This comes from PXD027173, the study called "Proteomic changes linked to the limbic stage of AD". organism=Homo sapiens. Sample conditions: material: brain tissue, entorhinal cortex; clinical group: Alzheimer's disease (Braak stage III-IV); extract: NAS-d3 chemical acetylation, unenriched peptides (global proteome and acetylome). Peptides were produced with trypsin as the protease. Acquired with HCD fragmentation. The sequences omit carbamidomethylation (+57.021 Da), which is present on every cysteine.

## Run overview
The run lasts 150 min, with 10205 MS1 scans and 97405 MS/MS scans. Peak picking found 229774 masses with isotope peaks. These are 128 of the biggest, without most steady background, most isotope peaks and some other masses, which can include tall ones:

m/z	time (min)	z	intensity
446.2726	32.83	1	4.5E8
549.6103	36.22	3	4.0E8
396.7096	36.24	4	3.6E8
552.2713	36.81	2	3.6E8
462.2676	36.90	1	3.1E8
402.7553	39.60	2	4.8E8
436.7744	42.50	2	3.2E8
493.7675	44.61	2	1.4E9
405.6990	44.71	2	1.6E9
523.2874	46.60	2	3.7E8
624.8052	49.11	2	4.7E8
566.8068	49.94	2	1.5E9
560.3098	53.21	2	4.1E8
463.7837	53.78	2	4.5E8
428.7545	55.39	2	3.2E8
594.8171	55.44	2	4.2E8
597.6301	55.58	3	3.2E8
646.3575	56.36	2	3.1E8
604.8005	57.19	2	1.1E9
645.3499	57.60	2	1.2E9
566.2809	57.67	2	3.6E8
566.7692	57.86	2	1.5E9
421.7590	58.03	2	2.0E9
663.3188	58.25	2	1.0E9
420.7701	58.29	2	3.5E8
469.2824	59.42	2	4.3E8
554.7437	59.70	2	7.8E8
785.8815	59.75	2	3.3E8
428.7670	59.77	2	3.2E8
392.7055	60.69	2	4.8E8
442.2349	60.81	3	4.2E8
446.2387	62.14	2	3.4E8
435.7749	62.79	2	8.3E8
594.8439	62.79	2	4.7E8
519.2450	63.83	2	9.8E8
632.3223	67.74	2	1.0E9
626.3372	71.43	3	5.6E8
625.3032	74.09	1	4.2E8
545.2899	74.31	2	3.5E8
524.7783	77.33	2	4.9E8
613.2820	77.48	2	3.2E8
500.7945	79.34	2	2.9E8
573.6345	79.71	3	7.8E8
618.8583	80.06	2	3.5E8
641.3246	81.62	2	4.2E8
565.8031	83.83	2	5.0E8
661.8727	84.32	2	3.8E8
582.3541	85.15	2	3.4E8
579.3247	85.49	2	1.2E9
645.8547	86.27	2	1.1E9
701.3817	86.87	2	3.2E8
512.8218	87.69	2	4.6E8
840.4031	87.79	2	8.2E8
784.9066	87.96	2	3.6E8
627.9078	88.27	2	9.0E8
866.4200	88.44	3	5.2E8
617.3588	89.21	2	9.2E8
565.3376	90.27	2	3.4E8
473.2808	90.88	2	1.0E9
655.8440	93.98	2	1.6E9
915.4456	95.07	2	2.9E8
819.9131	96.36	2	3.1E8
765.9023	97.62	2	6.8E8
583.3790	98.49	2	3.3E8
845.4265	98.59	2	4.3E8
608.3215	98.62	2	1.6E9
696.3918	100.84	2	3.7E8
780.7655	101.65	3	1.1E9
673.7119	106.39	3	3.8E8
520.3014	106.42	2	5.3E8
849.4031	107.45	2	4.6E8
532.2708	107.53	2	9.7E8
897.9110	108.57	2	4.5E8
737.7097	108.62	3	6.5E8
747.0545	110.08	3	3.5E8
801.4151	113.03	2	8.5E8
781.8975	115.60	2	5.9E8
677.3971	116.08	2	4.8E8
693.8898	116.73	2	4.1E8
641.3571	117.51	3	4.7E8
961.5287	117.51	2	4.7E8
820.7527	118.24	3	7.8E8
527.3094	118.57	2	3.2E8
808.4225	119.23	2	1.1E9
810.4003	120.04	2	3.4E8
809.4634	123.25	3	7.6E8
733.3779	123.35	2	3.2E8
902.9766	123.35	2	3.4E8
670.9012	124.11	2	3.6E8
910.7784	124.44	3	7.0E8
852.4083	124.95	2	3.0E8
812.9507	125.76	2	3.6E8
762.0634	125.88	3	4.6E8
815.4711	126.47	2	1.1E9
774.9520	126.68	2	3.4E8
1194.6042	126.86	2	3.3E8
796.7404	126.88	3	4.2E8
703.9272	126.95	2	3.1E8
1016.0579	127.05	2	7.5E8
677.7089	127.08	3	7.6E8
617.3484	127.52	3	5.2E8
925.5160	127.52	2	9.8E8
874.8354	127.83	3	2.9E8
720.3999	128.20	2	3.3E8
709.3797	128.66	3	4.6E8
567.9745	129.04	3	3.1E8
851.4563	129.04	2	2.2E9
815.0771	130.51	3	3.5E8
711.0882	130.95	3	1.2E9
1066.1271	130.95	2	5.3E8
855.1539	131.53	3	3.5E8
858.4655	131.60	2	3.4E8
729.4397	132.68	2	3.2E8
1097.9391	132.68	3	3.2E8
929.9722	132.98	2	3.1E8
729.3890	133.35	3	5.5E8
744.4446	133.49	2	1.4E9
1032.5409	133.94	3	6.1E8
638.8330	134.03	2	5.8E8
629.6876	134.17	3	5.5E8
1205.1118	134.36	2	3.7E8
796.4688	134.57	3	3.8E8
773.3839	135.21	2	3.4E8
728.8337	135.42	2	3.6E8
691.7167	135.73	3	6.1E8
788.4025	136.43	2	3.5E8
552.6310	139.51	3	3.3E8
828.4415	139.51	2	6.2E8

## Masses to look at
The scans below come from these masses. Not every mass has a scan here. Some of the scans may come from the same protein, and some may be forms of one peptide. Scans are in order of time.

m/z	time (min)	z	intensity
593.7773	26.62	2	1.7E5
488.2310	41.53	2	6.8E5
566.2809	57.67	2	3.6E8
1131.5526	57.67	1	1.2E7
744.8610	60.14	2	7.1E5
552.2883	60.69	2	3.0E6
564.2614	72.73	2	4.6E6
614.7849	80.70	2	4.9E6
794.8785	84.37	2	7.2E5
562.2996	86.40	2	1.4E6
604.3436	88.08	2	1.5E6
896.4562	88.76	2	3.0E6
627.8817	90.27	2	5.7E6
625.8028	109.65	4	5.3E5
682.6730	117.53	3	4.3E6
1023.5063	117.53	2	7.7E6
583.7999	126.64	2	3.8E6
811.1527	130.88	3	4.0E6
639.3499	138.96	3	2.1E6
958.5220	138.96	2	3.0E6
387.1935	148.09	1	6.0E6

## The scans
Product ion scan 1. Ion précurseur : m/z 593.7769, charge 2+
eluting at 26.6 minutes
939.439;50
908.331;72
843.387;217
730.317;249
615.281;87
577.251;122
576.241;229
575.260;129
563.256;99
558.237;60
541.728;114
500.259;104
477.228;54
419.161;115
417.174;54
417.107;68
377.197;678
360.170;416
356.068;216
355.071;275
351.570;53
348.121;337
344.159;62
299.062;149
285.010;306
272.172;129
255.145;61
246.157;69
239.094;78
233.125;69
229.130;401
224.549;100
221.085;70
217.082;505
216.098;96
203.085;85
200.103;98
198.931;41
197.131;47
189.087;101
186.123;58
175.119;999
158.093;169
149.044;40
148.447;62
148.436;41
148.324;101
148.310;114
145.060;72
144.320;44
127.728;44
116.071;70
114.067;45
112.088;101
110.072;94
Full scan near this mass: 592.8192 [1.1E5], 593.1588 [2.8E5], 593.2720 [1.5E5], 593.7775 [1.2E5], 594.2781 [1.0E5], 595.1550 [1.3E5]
Candidates:
1. SGAQIDDNNPR [very high, 99%]
From: Dihydropyrimidinase-related protein 1 (CRMP1, Q14194)
Marked peaks: y1 175.12, y2 272.17, y4 500.26, y5 615.28, y6 730.32, y7 843.39, b2 145.06, b3 216.10, b4 344.16, y1-NH3 158.09, y2-NH3 255.15, y8-H2O 2+ 477.23, imm. R-NH3 112.09

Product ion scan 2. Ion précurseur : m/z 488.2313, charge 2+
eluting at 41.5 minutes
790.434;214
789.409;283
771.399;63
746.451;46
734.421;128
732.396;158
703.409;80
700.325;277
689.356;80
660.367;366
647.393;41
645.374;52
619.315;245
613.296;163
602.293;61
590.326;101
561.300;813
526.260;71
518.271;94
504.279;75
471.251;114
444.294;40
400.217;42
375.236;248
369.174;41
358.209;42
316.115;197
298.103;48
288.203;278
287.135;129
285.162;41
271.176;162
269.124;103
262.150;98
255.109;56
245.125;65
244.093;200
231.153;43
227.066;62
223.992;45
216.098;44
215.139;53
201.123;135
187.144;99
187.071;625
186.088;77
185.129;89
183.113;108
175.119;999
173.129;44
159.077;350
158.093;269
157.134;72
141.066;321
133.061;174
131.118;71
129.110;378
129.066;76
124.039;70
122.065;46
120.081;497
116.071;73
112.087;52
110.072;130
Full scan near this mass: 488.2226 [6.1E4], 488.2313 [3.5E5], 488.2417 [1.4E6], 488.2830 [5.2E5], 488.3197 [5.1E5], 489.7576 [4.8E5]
Candidates:
1. AGFSSTSYR [very high, 99%]
From: Peripherin (PRPH, P41219)
Marked peaks: y1 175.12, y4 526.26, y5 613.30, y6 700.33, b2 129.07, y1-NH3 158.09, imm. R-NH3 112.09, imm. F 120.08
Apparently also in the isolation window: GEEVGELSR/2 at m/z 488.24, with b2 187.07, y2 262.15, b3 316.12, y3 375.24, y4 504.28, y5 561.30, y6 660.37, y7 789.41

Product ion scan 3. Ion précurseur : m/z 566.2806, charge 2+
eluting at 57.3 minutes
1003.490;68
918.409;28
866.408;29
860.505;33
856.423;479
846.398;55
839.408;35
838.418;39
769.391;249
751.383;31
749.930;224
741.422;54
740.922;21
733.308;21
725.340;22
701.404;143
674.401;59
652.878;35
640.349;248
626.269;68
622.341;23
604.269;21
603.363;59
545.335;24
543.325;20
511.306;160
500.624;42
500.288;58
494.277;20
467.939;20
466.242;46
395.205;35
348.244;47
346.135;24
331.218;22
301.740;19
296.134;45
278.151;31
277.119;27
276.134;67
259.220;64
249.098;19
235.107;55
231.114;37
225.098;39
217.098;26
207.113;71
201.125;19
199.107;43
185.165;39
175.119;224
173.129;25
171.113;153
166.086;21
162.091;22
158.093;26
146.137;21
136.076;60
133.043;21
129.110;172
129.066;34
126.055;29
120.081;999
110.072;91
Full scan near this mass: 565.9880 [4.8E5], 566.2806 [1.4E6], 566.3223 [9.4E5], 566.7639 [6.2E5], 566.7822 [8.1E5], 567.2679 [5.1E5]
Relative to scan 2, the neutral mass is about 156.10 Da heavier. Shared peaks include scan 2's b2 and y1. Moved by the same mass: that scan's y5 to 769.39 (y6 here), y6 to 856.42 (y7 here).
Candidates:
1. AGFSSTSYRR [very high, 98%]
From: Peripherin (PRPH, P41219)
Marked peaks: y1 175.12, y2 331.22, y3 494.28, y6 769.39, y7 856.42, y8 1003.49, b2 129.07, b3 276.13, y1-NH3 158.09, y6-H2O 751.38, y7-H2O 838.42, y7-NH3 839.41, internal FS-CO 207.11, internal FS-H2O 217.10, internal FS 235.11, imm. F 120.08, imm. Y 136.08

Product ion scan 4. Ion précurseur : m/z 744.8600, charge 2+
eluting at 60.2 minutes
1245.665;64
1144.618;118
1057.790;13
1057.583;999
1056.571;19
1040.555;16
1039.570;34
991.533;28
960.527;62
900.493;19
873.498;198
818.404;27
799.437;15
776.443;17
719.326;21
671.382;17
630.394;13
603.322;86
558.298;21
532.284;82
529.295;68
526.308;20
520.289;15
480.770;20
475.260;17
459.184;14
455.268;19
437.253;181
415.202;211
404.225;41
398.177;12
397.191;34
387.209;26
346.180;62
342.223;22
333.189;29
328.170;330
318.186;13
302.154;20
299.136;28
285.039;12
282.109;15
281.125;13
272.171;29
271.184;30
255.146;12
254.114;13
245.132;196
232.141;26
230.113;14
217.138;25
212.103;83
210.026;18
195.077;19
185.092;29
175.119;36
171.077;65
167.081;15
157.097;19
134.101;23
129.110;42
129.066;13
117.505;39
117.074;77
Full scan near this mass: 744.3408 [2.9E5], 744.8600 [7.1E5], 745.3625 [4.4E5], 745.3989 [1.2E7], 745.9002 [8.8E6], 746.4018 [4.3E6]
Candidates:
1. LADCETQLSQAPR [high, 85%]
From: Fatty-acid amide hydrolase 1 (FAAH, O00519)
Marked peaks: y1 175.12, y2 272.17, y5 558.30, y6 671.38, y7 799.44, y8 900.49, y2-NH3 255.15

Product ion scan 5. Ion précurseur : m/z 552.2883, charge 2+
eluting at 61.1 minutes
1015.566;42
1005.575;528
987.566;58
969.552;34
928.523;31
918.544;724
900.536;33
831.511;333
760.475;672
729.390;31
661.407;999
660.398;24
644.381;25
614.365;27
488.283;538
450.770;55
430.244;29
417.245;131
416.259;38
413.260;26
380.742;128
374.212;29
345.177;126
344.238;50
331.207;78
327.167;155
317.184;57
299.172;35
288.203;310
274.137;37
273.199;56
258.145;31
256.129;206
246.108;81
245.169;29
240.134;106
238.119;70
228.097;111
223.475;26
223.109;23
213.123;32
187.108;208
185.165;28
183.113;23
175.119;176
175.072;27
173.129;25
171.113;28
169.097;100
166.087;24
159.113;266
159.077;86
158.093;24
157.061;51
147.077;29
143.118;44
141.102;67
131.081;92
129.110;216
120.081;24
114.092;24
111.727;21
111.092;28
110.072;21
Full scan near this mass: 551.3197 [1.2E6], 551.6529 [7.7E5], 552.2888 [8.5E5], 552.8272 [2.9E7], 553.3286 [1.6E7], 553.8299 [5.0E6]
Candidates:
1. SSSLDALGPTR [low, 45%]
From: Uncharacterized protein C1orf198 (C1orf198, Q9H425), if the peptide is right
Marked peaks: y1 175.12, y4 430.24, y6 614.37, y7 729.39, b2 175.07, y1-NH3 158.09, y6-NH3 2+ 299.17, b2-H2O 157.06, a2 147.08

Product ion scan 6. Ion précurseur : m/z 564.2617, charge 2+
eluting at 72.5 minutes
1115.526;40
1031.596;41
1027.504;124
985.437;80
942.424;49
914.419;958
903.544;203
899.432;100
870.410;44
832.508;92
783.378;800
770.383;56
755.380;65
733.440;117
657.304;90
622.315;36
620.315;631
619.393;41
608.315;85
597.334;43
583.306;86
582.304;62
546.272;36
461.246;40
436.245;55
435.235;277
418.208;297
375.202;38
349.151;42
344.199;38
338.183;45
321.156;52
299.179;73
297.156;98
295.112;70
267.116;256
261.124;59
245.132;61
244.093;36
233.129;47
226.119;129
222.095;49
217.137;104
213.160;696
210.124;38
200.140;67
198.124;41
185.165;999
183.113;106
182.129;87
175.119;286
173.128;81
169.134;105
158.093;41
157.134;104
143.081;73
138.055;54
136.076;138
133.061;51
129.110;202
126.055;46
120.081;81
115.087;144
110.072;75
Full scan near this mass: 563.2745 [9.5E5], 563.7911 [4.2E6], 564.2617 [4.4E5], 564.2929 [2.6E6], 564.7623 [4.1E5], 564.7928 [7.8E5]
Candidates:
1. AADDFFQGTR [high, 90%]
From: Dihydropyrimidinase-related protein 1 (CRMP1, Q14194)
Marked peaks: y1 175.12, y4 461.25, y5 608.32, y6 755.38, y7 870.41, y8 985.44, b2 143.08, y1-NH3 158.09, a2 115.09, imm. F 120.08

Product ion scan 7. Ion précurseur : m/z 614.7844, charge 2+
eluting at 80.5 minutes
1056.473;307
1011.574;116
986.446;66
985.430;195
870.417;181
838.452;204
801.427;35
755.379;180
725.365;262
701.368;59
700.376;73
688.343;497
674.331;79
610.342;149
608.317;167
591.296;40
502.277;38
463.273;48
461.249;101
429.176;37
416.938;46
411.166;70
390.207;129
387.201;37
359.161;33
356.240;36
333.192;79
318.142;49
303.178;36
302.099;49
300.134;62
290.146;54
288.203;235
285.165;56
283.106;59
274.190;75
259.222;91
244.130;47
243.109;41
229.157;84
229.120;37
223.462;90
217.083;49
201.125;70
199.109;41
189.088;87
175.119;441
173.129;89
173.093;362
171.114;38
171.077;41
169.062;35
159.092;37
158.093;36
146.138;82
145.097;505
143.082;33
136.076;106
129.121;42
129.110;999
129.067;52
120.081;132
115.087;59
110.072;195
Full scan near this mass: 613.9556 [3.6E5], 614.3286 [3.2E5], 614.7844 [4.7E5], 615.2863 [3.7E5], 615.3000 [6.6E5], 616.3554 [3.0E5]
Relative to scan 6, this peptide measures about 101.05 Da heavier. Recurring here: that scan's y1, y4, y5, y6, y7 and y8. Shifted by that mass: that scan's b2 to 244.13 (b3 here).
Candidates:
1. TAADDFFQGTR [very high, 99%]
From: Dihydropyrimidinase-related protein 1 (CRMP1, Q14194)
Marked peaks: y1 175.12, y3 333.19, y4 461.25, y5 608.32, y6 755.38, y7 870.42, y8 985.43, y9 1056.47, b2 173.09, b3 244.13, b4 359.16, y1-NH3 158.09, y5-NH3 591.30, a2 145.10, internal ADD 302.10, imm. F 120.08

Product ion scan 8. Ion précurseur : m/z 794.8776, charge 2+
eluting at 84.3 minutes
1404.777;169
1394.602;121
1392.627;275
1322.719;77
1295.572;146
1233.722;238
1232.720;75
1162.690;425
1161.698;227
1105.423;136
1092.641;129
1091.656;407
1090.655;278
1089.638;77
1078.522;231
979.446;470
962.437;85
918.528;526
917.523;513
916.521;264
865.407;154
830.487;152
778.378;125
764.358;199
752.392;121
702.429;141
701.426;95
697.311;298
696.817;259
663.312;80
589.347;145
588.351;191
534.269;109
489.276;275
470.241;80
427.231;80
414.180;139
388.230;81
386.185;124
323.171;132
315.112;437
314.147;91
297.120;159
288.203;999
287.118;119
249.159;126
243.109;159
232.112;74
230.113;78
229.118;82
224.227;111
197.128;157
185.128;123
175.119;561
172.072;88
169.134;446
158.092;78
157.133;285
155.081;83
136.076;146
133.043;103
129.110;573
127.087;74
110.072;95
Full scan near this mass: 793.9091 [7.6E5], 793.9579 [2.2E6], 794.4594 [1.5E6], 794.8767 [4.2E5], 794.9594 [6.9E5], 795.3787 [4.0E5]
Candidates:
1. PVPGCVNTTEMDIR [very high, 99%]
From: Regulator of G-protein signaling 6 (RGS6, P49758)
Marked peaks: y1 175.12, y2 288.20, y4 534.27, y5 663.31, y6 764.36, y7 865.41, y8 979.45, y9 1078.52, y11 1295.57, y12 1392.63, y12 2+ 696.82, b2 197.13, y1-NH3 158.09, y8-NH3 962.44, a2 169.13, internal PGC 315.11, internal VPGC 414.18, imm. C(cam) 133.04

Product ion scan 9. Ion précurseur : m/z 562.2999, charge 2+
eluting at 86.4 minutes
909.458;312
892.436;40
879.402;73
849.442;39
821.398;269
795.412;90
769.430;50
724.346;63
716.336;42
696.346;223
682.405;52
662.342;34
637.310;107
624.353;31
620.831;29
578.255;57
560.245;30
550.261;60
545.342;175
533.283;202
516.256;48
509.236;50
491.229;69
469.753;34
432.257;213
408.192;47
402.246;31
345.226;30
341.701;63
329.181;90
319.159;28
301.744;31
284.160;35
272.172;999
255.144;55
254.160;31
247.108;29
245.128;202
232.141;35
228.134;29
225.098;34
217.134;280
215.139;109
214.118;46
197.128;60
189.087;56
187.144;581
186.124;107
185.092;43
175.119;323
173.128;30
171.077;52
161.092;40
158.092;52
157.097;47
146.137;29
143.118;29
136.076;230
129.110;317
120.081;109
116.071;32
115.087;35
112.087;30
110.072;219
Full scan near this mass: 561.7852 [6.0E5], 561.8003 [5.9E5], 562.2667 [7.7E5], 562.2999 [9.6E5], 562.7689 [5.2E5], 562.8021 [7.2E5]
Candidates:
1. TINVYPNFR [very high, 99%]
From: NADH dehydrogenase [ubiquinone] 1 beta subcomplex subunit 4 (NDUFB4, O95168)
Marked peaks: y1 175.12, y4 533.28, y5 696.35, y6 795.41, y7 909.46, b2 215.14, b3 329.18, y1-NH3 158.09, y4-NH3 516.26, y7-NH3 892.44, b2-H2O 197.13, a2 187.14, imm. R-NH3 112.09, imm. F 120.08, imm. Y 136.08

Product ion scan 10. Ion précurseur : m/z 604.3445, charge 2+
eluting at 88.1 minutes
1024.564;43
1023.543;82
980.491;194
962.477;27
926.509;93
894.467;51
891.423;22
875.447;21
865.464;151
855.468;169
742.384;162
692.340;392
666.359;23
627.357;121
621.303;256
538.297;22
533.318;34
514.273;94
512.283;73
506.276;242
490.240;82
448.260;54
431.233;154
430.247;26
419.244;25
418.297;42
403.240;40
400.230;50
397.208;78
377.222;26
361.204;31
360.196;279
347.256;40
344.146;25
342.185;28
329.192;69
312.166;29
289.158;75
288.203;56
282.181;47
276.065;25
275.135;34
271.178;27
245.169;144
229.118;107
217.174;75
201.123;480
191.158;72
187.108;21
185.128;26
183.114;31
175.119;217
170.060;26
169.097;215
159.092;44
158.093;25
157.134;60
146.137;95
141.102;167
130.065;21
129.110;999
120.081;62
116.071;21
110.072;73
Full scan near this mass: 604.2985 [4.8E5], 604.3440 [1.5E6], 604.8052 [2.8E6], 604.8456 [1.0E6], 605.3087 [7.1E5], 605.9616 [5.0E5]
Candidates:
1. LAPALDLNAPGR [very high, 99%]
From: Fatty-acid amide hydrolase 1 (FAAH, O00519)
Marked peaks: y1 175.12, y3 329.19, y4 400.23, y5 514.27, y6 627.36, y7 742.38, y8 855.47, y9 926.51, y10 2+ 512.28, b2 185.13, b3 282.18, y1-NH3 158.09, y3-NH3 312.17, a2 157.13

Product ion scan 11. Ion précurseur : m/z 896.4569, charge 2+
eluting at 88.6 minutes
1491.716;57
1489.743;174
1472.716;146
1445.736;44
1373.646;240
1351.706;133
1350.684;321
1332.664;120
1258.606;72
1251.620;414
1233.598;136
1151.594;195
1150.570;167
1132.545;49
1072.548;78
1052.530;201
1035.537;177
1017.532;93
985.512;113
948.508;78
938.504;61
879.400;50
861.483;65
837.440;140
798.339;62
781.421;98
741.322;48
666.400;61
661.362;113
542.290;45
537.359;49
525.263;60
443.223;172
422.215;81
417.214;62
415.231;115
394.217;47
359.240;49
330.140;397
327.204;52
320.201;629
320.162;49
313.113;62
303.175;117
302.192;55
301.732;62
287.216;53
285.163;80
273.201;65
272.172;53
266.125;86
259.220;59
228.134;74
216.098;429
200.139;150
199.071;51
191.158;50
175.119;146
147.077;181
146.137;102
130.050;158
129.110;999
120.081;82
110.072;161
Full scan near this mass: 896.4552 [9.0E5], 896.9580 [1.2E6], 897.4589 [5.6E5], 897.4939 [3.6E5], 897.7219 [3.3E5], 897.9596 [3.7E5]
Candidates: unknown

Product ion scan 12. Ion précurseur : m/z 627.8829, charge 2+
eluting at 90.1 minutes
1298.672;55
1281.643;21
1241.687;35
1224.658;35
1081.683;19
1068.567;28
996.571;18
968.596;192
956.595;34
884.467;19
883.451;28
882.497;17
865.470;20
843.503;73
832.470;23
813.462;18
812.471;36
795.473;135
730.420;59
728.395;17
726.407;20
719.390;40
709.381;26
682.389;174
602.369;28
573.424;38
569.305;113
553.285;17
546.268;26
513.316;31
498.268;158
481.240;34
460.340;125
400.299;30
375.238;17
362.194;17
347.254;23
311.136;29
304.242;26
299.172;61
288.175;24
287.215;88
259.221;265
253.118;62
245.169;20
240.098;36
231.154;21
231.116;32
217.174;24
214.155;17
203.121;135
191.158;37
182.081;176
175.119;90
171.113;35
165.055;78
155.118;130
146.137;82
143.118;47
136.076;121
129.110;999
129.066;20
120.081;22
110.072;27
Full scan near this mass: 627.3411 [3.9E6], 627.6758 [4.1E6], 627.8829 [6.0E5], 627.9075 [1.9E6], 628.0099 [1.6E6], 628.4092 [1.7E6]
Candidates:
1. AVQILQQVTVR [high, 85%]
From: Endophilin-A1 (SH3GL2, Q99962)
Marked peaks: y1 175.12, y3 375.24, y5 602.37, y6 730.42, y7 843.50, y8 956.60, b2 171.11, b3 299.17, a2 143.12

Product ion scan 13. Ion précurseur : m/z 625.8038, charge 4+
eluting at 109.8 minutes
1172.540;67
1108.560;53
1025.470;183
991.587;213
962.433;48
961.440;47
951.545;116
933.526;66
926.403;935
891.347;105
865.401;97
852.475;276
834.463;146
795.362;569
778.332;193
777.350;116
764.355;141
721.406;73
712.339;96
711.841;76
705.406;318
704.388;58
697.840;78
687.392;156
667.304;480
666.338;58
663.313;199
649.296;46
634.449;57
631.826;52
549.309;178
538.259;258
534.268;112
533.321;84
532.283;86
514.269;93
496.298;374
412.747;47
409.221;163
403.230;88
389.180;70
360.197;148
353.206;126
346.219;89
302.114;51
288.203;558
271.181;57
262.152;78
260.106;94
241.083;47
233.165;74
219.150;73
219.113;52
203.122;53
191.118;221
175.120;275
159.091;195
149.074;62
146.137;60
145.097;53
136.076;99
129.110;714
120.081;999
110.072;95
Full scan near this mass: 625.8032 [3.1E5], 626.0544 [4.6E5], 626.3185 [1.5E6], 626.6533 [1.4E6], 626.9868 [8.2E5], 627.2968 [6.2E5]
Relative to scan 8, the neutral mass is about 911.45 Da heavier. The peaks in common include scan 8's y1, y2, y4, y5, y6 and y7. Shifted by that mass: that scan's b2 to 1108.56 (b9 here).
Candidates:
1. AFWDVHRPVPGCVNTTEMDIR [very high, 99%]
From: Regulator of G-protein signaling 6 (RGS6, P49758)
Marked peaks: y1 175.12, y2 288.20, y3 403.23, y4 534.27, y5 663.31, y6 764.36, y7 865.40, b2 219.11, b9 1108.56, b11 2+ 631.83, b12 2+ 711.84, y8-H2O 961.44, y8-NH3 962.43, a2 191.12, imm. H 110.07, imm. F 120.08, imm. W 159.09, b12 2+ M+1 712.34

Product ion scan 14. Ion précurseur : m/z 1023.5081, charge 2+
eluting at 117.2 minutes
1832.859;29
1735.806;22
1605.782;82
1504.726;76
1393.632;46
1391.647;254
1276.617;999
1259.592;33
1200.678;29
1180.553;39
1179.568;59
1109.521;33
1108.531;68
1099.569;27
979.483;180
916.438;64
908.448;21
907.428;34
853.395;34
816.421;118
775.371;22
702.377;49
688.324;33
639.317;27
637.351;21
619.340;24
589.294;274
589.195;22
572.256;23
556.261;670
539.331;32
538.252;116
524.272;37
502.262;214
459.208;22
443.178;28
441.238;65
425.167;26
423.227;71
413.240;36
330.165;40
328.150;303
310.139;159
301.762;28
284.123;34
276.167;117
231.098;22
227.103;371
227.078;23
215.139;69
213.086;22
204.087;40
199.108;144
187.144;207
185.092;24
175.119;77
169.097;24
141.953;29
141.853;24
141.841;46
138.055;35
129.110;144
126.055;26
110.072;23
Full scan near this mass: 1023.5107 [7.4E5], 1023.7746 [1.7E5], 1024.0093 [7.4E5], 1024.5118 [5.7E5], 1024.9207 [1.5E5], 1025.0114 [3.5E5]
Candidates:
1. TLPETLDPAEYNISPETR [very high, 99%]
From: NADH dehydrogenase [ubiquinone] 1 beta subcomplex subunit 4 (NDUFB4, O95168)
Marked peaks: y1 175.12, y2 276.17, y4 502.26, y5 589.29, y6 702.38, y7 816.42, y8 979.48, y9 1108.53, y10 1179.57, y11 1276.62, y12 1391.65, y13 1504.73, y14 1605.78, y16 2+ 916.44, b2 215.14, b4 441.24, y11-NH3 1259.59, y16-H2O 2+ 907.43, b4-H2O 423.23, b5-H2O 524.27, b6-H2O 637.35, a2 187.14, a4 413.24, internal PA 169.10, internal SP 185.09, internal PE-CO 199.11, internal DP 213.09, internal PE 227.10, internal ET 231.10, internal DPA 284.12, internal PET-H2O 310.14, internal PET 328.15, internal TLD 330.17, internal ETLD 459.21, internal PETLD 556.26

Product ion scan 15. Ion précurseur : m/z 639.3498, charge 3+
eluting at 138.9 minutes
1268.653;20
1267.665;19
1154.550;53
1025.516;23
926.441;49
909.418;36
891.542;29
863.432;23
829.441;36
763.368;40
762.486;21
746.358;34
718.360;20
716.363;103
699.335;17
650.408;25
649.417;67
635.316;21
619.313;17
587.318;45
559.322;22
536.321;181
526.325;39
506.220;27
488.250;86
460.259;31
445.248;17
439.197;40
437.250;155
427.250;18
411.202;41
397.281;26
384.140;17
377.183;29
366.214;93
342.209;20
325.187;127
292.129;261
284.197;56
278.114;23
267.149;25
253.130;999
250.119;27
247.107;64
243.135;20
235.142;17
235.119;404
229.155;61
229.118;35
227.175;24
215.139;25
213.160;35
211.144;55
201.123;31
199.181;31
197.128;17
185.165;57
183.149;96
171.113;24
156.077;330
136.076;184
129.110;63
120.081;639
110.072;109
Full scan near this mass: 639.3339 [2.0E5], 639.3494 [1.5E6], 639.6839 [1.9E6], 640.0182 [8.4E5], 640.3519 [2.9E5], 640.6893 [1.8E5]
Candidates:
1. SGFFPINYVEILVALPH [very high, 99%]
From: Endophilin-A1 (SH3GL2, Q99962)
Marked peaks: y1 156.08, y2 253.13, y3 366.21, y4 437.25, y5 536.32, y7 762.49, b3 292.13, b4 439.20, b7 763.37, b8 926.44, b9 1025.52, b10 1154.55, y2-H2O 235.12, b7-NH3 746.36, b8-NH3 909.42, a4 411.20, internal VA 171.11, internal PI-CO 183.15, internal LV-CO 185.17, internal IL-CO 199.18, internal VE-CO 201.12, internal PI 211.14, internal LV 213.16, internal EI-CO 215.14, internal IL 227.18, internal VE 229.12, internal EI 243.14, internal NY-CO 250.12, internal NY 278.11, internal LVA 284.20, internal PIN 325.19, internal NYV 377.18, internal ILVA 397.28, internal PINY 488.25, internal PINYV 587.32, internal PINYVE 716.36, imm. H 110.07, imm. F 120.08, imm. Y 136.08

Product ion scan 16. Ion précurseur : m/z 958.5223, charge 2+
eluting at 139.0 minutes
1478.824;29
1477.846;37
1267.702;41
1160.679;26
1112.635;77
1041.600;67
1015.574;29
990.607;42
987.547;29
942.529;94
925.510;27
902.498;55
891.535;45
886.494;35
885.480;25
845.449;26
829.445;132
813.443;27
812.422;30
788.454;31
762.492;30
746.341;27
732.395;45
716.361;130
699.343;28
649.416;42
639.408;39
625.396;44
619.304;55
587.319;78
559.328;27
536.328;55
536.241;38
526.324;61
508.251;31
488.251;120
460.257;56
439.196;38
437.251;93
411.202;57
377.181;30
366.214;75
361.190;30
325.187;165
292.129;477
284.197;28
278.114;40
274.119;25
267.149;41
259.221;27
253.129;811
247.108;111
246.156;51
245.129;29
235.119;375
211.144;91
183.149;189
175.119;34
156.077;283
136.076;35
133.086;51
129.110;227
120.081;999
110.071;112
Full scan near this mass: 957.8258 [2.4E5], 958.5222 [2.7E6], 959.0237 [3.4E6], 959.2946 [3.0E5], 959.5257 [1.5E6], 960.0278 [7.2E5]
Same neutral mass as scan 15, at another charge and at about the same time. The peaks in common include scan 15's b3, b4, y1, y2, y3, y4, y5 and y7.
Candidates:
1. SGFFPINYVEILVALPH [very high, 99%]
From: Endophilin-A1 (SH3GL2, Q99962)
Marked peaks: y1 156.08, y2 253.13, y3 366.21, y4 437.25, y5 536.33, y7 762.49, y8 891.54, y9 990.61, y11 1267.70, y13 1477.85, y15 2+ 886.49, b3 292.13, b4 439.20, y2-H2O 235.12, b3-H2O 274.12, b7-NH3 746.34, a4 411.20, internal PI-CO 183.15, internal PI 211.14, internal FP 245.13, internal NY 278.11, internal LVA 284.20, internal PIN 325.19, internal NYV 377.18, internal PINY 488.25, internal PINYV 587.32, internal PINYVE 716.36, imm. H 110.07, imm. F 120.08, imm. Y 136.08

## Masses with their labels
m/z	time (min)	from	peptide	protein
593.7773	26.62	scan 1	SGAQIDDNNPR	CRMP1
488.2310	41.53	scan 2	AGFSSTSYR	PRPH
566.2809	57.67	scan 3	AGFSSTSYRR	PRPH
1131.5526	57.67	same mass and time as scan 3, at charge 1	AGFSSTSYRR	PRPH
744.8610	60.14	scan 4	LADCETQLSQAPR	FAAH
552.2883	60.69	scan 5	SSSLDALGPTR (only a guess)	C1orf198, if the peptide is right
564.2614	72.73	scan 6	AADDFFQGTR	CRMP1
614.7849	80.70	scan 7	TAADDFFQGTR	CRMP1
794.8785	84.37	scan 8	PVPGCVNTTEMDIR	RGS6
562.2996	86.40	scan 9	TINVYPNFR	NDUFB4
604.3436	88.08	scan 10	LAPALDLNAPGR	FAAH
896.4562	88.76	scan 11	unlabelled	-
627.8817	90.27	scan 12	AVQILQQVTVR	SH3GL2
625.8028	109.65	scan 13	AFWDVHRPVPGCVNTTEMDIR	RGS6
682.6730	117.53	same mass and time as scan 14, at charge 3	TLPETLDPAEYNISPETR	NDUFB4
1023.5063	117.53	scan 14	TLPETLDPAEYNISPETR	NDUFB4
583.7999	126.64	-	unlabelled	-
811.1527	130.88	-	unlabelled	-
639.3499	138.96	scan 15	SGFFPINYVEILVALPH	SH3GL2
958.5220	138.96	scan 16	SGFFPINYVEILVALPH	SH3GL2
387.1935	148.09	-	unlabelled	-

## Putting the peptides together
- Scans 1, 6 and 7: 3 peptides of Dihydropyrimidinase-related protein 1 (CRMP1, Q14194). These scans cover residues 84-94 and 542-552 of its 572 residues.
- Scans 2 and 3: 2 peptides of Peripherin (PRPH, P41219). These scans cover residues 10-19 of its 470 residues.
- Scans 4 and 10: 2 peptides of Fatty-acid amide hydrolase 1 (FAAH, O00519). These scans cover residues 118-130 and 475-486 of its 579 residues.
- Scans 8 and 13: 2 peptides of Regulator of G-protein signaling 6 (RGS6, P49758). These scans cover residues 198-218 of its 472 residues.
- Scans 9 and 14: 2 peptides of NADH dehydrogenase [ubiquinone] 1 beta subcomplex subunit 4 (NDUFB4, O95168). These scans cover residues 13-30 and 73-81 of its 129 residues.
- Scans 12, 15 and 16: 2 peptides of Endophilin-A1 (SH3GL2, Q99962). These scans cover residues 229-239 and 336-352 of its 352 residues.